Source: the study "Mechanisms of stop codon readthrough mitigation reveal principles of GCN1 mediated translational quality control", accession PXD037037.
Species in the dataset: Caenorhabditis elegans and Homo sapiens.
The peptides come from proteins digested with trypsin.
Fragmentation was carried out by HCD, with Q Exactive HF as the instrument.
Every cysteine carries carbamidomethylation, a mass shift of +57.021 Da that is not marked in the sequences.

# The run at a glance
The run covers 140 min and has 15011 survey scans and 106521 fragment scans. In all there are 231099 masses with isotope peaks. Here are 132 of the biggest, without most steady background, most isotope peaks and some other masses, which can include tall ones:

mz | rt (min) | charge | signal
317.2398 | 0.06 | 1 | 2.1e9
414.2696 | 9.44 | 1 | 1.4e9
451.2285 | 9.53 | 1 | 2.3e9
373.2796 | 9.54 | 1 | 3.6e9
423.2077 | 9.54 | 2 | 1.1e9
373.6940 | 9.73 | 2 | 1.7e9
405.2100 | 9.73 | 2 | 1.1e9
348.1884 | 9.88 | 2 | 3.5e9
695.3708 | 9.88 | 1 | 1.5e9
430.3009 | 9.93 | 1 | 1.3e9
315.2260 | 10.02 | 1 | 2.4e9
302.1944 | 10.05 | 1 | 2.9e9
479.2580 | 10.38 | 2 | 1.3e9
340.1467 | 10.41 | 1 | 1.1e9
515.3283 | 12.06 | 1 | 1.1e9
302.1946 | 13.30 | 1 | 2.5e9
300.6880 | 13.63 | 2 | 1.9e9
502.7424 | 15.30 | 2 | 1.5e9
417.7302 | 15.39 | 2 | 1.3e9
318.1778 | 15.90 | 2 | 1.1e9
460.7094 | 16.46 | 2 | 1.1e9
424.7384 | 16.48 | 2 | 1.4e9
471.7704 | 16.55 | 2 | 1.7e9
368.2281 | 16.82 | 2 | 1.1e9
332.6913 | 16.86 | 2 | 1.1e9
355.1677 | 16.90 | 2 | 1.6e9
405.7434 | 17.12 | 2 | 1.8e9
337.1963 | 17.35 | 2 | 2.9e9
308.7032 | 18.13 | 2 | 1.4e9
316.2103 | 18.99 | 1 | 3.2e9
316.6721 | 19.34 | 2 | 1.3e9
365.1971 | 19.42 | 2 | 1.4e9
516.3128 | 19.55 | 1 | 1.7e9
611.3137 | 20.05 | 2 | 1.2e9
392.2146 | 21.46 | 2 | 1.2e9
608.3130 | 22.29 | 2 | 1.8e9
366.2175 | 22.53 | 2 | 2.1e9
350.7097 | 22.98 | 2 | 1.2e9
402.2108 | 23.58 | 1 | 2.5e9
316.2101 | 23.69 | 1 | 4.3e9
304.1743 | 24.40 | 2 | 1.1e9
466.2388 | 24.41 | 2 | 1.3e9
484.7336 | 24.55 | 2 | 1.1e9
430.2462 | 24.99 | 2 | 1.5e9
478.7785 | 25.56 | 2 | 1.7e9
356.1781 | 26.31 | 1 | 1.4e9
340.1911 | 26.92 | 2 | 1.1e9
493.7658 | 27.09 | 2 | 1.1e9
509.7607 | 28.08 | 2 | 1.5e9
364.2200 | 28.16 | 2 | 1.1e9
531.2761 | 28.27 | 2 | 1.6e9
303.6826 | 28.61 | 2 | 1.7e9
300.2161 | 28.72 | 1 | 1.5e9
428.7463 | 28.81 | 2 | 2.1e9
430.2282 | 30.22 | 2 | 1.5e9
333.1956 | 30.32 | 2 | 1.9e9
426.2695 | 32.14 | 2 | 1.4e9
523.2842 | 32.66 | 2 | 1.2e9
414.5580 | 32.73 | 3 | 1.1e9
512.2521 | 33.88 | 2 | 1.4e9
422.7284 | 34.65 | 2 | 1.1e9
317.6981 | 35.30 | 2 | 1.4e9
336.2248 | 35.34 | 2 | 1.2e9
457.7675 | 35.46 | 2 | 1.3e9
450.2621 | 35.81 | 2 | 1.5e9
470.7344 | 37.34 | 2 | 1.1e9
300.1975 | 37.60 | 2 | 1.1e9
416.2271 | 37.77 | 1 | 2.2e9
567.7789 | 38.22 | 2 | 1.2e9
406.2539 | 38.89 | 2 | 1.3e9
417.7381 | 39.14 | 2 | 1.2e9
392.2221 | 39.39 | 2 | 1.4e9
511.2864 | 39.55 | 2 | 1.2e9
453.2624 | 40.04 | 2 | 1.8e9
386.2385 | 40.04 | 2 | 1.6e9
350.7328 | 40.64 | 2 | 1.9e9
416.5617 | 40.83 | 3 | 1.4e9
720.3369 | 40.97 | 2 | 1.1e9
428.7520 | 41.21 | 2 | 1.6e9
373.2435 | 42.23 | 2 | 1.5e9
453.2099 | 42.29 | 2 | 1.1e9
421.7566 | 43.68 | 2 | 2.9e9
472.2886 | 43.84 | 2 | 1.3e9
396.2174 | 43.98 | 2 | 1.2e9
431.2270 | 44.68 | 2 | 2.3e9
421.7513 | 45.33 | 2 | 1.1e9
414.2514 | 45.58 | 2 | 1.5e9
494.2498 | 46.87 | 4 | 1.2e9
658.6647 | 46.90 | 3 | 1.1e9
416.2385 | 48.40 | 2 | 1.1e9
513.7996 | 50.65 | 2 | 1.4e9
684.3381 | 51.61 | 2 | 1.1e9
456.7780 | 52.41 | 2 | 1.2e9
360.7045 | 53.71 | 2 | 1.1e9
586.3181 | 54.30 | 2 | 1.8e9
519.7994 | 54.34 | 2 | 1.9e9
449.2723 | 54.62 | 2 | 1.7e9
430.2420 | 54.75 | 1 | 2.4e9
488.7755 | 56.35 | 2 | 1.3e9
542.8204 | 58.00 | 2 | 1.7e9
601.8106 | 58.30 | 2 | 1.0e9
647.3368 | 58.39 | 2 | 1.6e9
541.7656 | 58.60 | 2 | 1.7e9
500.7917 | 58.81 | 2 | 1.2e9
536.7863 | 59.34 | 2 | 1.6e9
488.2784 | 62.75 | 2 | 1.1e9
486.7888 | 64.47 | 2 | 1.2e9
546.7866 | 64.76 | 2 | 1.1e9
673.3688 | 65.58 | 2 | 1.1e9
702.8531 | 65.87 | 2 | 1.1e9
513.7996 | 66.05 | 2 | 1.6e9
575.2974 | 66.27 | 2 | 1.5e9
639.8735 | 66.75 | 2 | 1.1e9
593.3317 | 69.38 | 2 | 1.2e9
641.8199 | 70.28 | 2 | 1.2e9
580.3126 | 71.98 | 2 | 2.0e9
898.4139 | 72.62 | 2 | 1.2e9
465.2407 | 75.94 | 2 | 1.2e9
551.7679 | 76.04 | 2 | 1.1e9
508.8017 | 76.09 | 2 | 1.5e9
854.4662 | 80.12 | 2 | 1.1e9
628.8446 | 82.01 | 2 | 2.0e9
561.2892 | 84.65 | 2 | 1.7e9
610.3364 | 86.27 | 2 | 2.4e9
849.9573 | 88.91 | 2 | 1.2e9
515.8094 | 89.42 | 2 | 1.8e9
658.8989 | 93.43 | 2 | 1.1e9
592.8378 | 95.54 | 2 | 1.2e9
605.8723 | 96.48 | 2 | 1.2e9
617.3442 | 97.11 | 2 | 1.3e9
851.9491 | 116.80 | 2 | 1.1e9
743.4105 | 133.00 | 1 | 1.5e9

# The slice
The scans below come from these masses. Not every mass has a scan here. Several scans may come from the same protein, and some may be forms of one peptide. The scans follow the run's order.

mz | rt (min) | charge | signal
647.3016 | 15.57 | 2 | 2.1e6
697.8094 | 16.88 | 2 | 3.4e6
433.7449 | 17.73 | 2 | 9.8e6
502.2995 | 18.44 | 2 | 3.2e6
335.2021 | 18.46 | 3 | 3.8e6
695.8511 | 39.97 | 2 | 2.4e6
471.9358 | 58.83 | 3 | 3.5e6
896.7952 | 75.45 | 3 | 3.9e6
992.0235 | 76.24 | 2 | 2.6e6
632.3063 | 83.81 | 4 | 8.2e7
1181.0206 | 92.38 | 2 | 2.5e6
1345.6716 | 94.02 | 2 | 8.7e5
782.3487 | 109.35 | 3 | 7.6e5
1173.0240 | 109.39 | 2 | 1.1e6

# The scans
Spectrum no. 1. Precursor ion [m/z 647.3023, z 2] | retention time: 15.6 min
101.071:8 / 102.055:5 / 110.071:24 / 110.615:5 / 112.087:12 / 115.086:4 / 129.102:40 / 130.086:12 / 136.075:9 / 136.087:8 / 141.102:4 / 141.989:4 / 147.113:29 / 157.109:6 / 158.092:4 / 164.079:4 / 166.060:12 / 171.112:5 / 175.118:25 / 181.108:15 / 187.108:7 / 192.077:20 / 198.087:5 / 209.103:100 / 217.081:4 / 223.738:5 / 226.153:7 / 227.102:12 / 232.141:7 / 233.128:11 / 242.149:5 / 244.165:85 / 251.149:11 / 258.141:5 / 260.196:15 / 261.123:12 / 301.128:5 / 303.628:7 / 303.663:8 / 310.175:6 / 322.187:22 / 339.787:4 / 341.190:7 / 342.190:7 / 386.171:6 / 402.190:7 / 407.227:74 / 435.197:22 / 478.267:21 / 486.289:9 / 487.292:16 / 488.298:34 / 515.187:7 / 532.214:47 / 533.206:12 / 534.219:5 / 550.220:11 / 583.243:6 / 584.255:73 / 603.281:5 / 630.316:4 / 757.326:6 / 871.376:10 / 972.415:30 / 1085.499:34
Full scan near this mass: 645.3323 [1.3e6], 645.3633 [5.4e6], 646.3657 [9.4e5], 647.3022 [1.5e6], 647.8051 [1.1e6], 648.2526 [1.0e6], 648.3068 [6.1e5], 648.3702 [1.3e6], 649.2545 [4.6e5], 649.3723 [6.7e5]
Assignment: not identified

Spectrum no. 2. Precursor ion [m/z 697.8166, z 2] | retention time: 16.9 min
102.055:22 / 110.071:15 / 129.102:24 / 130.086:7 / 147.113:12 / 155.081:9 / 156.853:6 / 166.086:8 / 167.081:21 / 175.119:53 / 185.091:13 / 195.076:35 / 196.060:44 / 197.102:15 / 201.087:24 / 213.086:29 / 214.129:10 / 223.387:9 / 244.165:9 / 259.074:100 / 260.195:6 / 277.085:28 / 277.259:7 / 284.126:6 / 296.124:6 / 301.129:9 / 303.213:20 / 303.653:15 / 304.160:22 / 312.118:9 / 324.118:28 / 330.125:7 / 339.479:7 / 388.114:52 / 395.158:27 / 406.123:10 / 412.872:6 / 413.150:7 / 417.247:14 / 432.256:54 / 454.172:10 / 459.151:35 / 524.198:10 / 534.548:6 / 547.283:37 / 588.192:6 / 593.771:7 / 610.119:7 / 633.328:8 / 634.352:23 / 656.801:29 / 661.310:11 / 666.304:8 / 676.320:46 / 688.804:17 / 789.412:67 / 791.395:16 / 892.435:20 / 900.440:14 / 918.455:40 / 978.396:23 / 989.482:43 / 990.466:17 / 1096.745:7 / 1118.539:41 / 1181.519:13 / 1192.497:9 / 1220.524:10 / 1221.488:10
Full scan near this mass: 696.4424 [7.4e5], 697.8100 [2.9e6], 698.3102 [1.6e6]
Assignment: GRCETSASELER, probability 0.99
From: Reduced folate transporter (SLC19A1, P41440, Homo sapiens)
Peak identities:
imm. E	102.055
y1	175.119
b2-NH3	197.102
b2	214.129
y2	304.160
y3	417.247
y5	633.328
precursor-H2O^2	688.804
y7	791.395
y8	892.435
b9	978.396
y10	1181.519
b11	1220.524
Probable second peptide in the scan: EM[Oxidation]EAELEDERK, 2+, precursor 697.81. Ions: y1 147.113, b2 277.085, y2 303.213, y3 432.256, y4 547.283, y6 789.412, y7 918.455, y9 1118.539

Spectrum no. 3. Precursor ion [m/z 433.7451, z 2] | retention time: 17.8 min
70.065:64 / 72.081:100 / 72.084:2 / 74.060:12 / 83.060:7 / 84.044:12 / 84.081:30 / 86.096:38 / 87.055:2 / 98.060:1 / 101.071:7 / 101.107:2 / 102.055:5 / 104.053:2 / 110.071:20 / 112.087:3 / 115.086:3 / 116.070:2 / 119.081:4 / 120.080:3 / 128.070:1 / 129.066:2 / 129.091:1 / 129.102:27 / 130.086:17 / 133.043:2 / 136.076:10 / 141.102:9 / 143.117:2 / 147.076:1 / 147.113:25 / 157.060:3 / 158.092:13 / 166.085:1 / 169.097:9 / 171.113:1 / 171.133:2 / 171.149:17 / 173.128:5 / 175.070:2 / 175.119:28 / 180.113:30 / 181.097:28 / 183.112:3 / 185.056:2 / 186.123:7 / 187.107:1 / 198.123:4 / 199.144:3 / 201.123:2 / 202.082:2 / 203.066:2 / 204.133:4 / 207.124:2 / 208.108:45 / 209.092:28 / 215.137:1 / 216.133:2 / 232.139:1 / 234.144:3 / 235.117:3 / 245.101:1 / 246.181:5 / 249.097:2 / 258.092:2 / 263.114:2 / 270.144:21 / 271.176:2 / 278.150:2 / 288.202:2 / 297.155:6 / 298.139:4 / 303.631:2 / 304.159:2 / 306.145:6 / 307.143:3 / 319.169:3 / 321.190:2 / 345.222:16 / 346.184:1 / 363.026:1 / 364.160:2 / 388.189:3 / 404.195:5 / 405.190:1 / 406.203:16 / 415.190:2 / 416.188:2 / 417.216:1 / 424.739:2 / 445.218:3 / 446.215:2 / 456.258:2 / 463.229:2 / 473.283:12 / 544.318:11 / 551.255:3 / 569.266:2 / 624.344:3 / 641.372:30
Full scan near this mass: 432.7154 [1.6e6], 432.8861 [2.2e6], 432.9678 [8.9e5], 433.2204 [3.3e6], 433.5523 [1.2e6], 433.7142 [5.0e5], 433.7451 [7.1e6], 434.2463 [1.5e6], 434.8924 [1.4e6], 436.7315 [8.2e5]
Assignment: QPPAQGLR, probability 0.99
From: Reduced folate transporter (SLC19A1, P41440, Homo sapiens)
Peak identities:
imm. P	70.065
imm. Q-NH3	84.044
imm. L/I	86.096
a1	101.071
imm. R-NH3	112.087
y1-NH3	158.092
y1	175.119
a2	198.123
b2-H2O	208.108
b2-NH3	209.092
y2-NH3	271.176
y2	288.202
int(PAQ)	297.155
b3-NH3	306.145
y6^2	321.190
y3	345.222
precursor-H2O^2	424.739
y4-NH3	456.258
y4	473.283
y5	544.318
y6-NH3	624.344
y6	641.372

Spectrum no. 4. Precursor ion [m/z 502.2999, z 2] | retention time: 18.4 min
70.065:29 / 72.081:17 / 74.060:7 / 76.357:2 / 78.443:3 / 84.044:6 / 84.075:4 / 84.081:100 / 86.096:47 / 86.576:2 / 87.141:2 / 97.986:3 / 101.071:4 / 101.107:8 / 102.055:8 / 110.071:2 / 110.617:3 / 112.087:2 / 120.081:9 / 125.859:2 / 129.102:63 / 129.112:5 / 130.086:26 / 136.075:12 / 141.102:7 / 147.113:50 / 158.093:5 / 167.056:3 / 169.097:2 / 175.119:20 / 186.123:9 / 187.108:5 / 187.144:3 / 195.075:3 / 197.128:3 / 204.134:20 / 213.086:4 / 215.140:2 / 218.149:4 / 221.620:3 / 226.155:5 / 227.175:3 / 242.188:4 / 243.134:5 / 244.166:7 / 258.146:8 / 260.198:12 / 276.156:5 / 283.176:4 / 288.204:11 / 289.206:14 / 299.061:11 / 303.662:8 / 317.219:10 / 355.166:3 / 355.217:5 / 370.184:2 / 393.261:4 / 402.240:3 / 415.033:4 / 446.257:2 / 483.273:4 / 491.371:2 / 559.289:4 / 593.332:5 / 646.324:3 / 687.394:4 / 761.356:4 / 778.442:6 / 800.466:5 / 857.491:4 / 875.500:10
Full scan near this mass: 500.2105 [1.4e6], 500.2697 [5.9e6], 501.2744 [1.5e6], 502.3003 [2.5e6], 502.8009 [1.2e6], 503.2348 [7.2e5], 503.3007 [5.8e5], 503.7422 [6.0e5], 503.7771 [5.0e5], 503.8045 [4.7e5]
Assignment: KEAVMKLGK, probability 0.99
From: BTB domain-containing protein (CELE_Y43F8C.3, Q9XWN3, Caenorhabditis elegans)
Peak identities:
imm. V	72.081
imm. E-H2O	84.044
imm. K-NH3	84.081
imm. L/I	86.096
a1	101.107
imm. E	102.055
y1-H2O	129.102
y1-NH3	130.086
y1	147.113
y2-H2O	186.123
y2-NH3	187.108
y2	204.134
b2	258.146
y3	317.219
b5	559.289
b6	687.394
b7	800.466
b8	857.491
y8	875.500

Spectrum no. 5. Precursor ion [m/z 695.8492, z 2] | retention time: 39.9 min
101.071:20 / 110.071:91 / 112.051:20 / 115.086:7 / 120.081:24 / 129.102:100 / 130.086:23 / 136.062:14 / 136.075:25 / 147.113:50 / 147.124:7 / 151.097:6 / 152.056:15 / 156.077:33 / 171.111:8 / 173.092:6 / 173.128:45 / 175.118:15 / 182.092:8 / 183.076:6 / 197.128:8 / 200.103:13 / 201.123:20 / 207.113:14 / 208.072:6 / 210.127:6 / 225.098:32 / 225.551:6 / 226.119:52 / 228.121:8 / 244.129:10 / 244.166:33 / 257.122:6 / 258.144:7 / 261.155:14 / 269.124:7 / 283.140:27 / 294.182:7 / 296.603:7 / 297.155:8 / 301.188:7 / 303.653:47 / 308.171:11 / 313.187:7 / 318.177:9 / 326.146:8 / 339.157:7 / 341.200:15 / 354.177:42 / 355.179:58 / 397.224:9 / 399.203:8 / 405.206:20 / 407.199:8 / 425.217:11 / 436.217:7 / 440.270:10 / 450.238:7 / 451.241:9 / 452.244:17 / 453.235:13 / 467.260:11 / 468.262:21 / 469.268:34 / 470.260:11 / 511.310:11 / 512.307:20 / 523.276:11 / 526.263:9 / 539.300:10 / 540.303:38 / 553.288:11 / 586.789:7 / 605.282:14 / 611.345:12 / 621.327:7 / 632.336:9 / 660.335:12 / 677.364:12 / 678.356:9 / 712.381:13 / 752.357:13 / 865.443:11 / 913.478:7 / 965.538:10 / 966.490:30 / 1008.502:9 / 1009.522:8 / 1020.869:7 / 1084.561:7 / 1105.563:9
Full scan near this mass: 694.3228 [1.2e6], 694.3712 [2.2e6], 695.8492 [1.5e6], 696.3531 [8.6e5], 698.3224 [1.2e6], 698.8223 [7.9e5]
Assignment: SLSHTLFAESGNK, probability 0.99
From: Acylglycerol kinase, mitochondrial (AGK, Q53H12, Homo sapiens)
Peak identities:
imm. H	110.071
imm. F	120.081
y1-H2O	129.102
y1-NH3	130.086
y1	147.113
a2	173.128
b2	201.123
y2-NH3	244.129
y2	261.155
y3	318.177
int(SHT)	326.146
y4	405.206
b4-H2O	407.199
b4	425.217
b5	526.263
y11-H2O^2	586.789
y6	605.282
y7	752.357
y8	865.443
y9	966.490

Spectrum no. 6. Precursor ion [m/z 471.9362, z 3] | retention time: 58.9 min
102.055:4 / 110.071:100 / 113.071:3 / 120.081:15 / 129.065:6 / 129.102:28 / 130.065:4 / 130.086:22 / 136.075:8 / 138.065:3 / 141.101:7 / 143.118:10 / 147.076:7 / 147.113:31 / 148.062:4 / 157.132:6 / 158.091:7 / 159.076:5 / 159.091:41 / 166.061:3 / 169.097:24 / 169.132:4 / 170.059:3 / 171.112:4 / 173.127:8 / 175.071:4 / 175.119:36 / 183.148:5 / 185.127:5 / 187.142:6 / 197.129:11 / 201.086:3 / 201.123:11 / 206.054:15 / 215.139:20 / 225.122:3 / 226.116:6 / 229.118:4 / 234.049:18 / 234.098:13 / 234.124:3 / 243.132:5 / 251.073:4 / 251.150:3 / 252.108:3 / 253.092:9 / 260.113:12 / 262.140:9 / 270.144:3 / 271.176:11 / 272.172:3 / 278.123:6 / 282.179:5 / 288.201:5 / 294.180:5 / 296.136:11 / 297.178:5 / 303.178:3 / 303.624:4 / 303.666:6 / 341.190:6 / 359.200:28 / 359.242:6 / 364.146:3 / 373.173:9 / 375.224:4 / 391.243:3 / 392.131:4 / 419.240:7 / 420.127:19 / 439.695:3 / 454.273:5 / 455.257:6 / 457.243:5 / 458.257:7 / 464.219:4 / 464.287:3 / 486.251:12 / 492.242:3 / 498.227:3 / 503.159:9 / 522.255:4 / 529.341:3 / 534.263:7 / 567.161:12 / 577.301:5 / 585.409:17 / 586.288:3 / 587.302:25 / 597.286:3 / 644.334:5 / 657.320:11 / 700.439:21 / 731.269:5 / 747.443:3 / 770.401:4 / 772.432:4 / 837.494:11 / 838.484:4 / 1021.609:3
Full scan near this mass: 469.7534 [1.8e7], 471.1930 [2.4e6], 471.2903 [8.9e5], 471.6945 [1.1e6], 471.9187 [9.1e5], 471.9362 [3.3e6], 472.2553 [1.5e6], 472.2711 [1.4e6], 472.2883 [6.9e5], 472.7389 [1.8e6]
Assignment: GTHPAIHDILALR, probability 0.99
From: LETM1 domain-containing protein 1 (LETMD1, Q6P1Q0, Homo sapiens)
Peak identities:
imm. H	110.071
y1-NH3	158.091
b2	159.076
y1	175.119
y2-NH3	271.176
b3-H2O	278.123
int(PAI)	282.179
y2	288.201
b3	296.136
y3	359.242
int(HPAI)	419.240
b5	464.219
int(PAIHD)	534.263
b6	577.301
y5	585.409
y6	700.439
y7	837.494
y9	1021.609

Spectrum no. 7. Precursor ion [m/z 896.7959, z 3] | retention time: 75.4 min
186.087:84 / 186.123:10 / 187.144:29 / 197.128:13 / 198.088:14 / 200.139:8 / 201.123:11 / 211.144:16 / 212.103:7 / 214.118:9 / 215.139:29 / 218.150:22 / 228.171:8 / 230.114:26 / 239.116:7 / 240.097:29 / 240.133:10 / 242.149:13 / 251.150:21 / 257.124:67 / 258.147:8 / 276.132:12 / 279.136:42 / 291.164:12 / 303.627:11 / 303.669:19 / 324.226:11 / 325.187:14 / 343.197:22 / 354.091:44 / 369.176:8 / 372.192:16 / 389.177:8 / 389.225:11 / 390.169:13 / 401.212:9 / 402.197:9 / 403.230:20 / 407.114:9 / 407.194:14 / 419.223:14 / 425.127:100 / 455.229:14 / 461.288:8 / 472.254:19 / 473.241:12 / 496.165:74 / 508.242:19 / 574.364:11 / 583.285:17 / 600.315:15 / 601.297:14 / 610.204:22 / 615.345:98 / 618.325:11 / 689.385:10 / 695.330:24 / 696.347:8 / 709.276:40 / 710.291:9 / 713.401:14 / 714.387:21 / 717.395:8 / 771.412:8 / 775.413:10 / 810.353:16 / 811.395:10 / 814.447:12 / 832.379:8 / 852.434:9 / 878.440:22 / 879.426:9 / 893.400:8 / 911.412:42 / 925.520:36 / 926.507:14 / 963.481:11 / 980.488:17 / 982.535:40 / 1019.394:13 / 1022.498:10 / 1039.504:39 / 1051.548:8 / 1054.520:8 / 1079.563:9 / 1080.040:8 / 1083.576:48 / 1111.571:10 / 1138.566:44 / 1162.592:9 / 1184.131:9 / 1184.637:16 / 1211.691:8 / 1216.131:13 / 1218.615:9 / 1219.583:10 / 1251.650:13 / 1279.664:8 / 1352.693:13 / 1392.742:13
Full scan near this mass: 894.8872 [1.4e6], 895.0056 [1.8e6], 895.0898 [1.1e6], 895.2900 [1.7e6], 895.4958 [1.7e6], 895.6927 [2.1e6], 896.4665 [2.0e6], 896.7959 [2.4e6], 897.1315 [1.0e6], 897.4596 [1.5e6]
Assignment: NAAPILHLSGM[Oxidation]DVTIVKTDYEGQAK isolated at M+1, probability 0.99
From: Acylglycerol kinase, mitochondrial (AGK, Q53H12, Homo sapiens)
Peak identities:
b2	186.087
y2-H2O	200.139
y2-NH3	201.123
y2	218.150
b3-H2O	239.116
b3-NH3	240.097
int(AAP)	240.133
b3	257.124
int(PIL)	324.226
y4	403.230
int(PILH)	461.288
int(KTDY)	508.242
y6	695.330
b7	717.395
b15^2	775.413
y7	810.353
y8-H2O	893.400
y8	911.412
y9	1039.504
y19^2	1054.520
y10	1138.566
b22-H2O^2	1162.592
y22-CH4SO^2	1184.131
y22-CH4SO^2 M+1	1184.637
y22^2	1216.131
b12-NH3	1219.583
y11	1251.650
y12	1352.693

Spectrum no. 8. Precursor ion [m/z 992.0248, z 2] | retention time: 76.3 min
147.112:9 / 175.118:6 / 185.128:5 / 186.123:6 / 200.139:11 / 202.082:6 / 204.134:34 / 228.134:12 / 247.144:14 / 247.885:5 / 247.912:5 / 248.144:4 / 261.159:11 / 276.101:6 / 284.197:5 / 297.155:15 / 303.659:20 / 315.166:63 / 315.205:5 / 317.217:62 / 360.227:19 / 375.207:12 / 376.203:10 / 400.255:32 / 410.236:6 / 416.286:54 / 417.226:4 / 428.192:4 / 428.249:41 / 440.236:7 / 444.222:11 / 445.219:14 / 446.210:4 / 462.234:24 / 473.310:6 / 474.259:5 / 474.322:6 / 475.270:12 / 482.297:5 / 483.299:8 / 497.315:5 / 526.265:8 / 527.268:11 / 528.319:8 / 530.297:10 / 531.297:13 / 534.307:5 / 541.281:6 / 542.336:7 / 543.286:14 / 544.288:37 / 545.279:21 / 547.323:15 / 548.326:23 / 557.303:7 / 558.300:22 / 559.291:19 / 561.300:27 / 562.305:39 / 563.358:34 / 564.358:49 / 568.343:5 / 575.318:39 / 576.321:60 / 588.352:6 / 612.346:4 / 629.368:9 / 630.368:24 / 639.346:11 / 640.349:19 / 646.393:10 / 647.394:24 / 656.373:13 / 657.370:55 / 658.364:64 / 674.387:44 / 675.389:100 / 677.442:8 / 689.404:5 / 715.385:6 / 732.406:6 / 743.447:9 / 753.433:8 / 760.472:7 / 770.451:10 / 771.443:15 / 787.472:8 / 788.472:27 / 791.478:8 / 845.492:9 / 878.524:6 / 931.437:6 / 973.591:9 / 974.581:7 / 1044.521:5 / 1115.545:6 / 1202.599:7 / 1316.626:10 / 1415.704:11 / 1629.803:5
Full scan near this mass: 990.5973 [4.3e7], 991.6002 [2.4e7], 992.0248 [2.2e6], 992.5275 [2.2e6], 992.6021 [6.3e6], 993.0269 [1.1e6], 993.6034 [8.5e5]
Assignment: LAVAGGVVNSALYNVDAGHR, probability 0.75
From: Prohibitin 1 (PHB1, P35232, Homo sapiens), if the peptide is right
Peak identities:
y1	175.118
b2	185.128
b3	284.197
y4	440.236
b7	568.343
y8	931.437
y9	1044.521
y10	1115.545
y11	1202.599
y12	1316.626
y13	1415.704

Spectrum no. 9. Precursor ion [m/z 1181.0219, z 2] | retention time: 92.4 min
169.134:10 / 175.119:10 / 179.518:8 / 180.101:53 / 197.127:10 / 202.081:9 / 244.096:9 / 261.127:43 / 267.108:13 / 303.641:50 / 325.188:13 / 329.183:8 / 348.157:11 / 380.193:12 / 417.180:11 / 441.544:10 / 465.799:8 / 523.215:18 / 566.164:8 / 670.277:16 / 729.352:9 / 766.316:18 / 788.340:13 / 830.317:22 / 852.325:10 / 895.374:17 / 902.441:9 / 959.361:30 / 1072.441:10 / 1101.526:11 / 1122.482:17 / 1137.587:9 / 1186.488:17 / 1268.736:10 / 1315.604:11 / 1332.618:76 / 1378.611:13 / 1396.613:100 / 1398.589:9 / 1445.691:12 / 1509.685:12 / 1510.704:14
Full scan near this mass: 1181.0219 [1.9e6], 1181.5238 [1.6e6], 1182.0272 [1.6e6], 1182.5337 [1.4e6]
Assignment: LM[Oxidation]SSNSTDLPLNIECFM[Oxidation]NDK, probability 0.99
From: Heat shock protein 105 kDa (HSPH1, Q92598, Homo sapiens)
Peak identities:
b2-CH4SO	197.127
int(SN)	202.081
b2	261.127
b3	348.157
b4-H2O	417.180
y4	523.215
y5	670.277
y6-CH4SO	766.316
b8-CH4SO	788.340
y6	830.317
b8	852.325
y7	959.361
y8	1072.441
y9-CH4SO	1122.482
y9	1186.488
y11-CH4SO	1332.618
y11-H2O	1378.611
y11	1396.613
y12	1509.685

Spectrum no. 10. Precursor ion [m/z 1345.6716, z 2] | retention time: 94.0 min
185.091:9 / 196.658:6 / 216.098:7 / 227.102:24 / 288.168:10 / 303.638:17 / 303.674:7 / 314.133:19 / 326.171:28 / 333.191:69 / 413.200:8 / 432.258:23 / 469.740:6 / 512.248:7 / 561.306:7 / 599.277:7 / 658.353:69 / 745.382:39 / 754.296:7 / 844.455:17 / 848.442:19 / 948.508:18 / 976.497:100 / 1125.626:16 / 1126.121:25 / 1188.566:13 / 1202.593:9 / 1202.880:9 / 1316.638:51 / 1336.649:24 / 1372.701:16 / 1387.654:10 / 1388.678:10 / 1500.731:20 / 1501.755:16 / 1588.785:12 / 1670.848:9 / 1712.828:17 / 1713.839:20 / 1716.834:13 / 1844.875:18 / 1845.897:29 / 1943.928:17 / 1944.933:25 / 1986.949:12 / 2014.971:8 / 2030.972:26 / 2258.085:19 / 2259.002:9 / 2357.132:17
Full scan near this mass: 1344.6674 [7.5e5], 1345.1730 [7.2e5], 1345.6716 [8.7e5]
Assignment: RLASYWAQPQDALSQEVSPEVWK isolated at M+2, probability 0.99
From: Acylglycerol kinase, mitochondrial (AGK, Q53H12, Homo sapiens)
Peak identities:
int(SP)	185.091
int(SQ)	216.098
int(PE)	227.102
int(SPE)	314.133
int(PEV)	326.171
y2	333.191
int(EVSP)	413.200
y3	432.258
int(PEVW)	512.248
y4	561.306
y5	658.353
y6	745.382
y7	844.455
b7	848.442
b8	976.497
y10	1188.566
b11	1316.638
y12	1372.701
b12	1387.654
b13	1500.731
y15	1712.828
y15 M+1	1713.839
b16	1844.875
b17	1943.928
b17 M+1	1944.933
b18	2030.972

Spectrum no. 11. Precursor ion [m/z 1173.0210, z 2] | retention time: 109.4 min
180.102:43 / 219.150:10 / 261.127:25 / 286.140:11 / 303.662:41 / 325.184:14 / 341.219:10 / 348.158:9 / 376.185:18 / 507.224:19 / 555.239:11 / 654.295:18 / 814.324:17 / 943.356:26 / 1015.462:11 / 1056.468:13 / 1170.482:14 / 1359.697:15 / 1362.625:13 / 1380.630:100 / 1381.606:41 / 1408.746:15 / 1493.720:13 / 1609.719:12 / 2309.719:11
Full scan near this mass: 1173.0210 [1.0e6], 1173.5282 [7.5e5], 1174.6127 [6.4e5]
Compared with scan 9, this peptide measures about 16.00 Da lighter. The peaks in common include scan 9's b2 and b3. Shifted by that mass: scan 9's y4 to 507.224, y6 to 814.324, y7 to 943.356, y9 to 1170.482, y11 to 1380.630.
Assignment: LM[Oxidation]SSNSTDLPLNIECFMNDK, probability 0.99
From: Heat shock protein 105 kDa (HSPH1, Q92598, Homo sapiens)
Peak identities:
b2	261.127
int(LNI)	341.219
b3	348.158
y3	376.185
y4	507.224
y5	654.295
y6	814.324
y7	943.356
y8	1056.468
y9	1170.482
y11-H2O	1362.625
y11	1380.630
y12	1493.720

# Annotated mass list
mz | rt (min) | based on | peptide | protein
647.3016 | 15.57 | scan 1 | unlabelled | -
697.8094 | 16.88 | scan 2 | GRCETSASELER | SLC19A1
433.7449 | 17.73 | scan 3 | QPPAQGLR | SLC19A1
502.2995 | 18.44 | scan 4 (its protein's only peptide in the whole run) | KEAVMKLGK | BTB domain-containing protein (Q9XWN3) (rests on one peptide)
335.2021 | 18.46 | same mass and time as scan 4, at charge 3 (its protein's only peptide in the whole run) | KEAVMKLGK | BTB domain-containing protein (Q9XWN3) (rests on one peptide)
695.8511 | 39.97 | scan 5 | SLSHTLFAESGNK | AGK
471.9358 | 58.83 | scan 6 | GTHPAIHDILALR | LETMD1
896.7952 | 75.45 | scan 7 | NAAPILHLSGM[Oxidation]DVTIVKTDYEGQAK isolated at M+1 | AGK
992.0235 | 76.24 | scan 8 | LAVAGGVVNSALYNVDAGHR (uncertain) | PHB1, if the peptide is right
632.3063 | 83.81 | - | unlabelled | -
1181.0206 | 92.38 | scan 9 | LM[Oxidation]SSNSTDLPLNIECFM[Oxidation]NDK | HSPH1
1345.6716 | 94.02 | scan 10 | RLASYWAQPQDALSQEVSPEVWK isolated at M+2 | AGK
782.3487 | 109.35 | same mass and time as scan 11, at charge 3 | LM[Oxidation]SSNSTDLPLNIECFMNDK | HSPH1
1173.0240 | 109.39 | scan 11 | LM[Oxidation]SSNSTDLPLNIECFMNDK | HSPH1

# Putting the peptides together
- Scans 2 and 3: 2 peptides of Reduced folate transporter (SLC19A1, P41440, Homo sapiens). These scans cover residues 218-229 and 466-473 of its 591 residues.
- Scans 5, 7 and 10: 3 peptides of Acylglycerol kinase, mitochondrial (AGK, Q53H12, Homo sapiens). These scans cover residues 83-107, 159-171 and 282-304 of its 422 residues.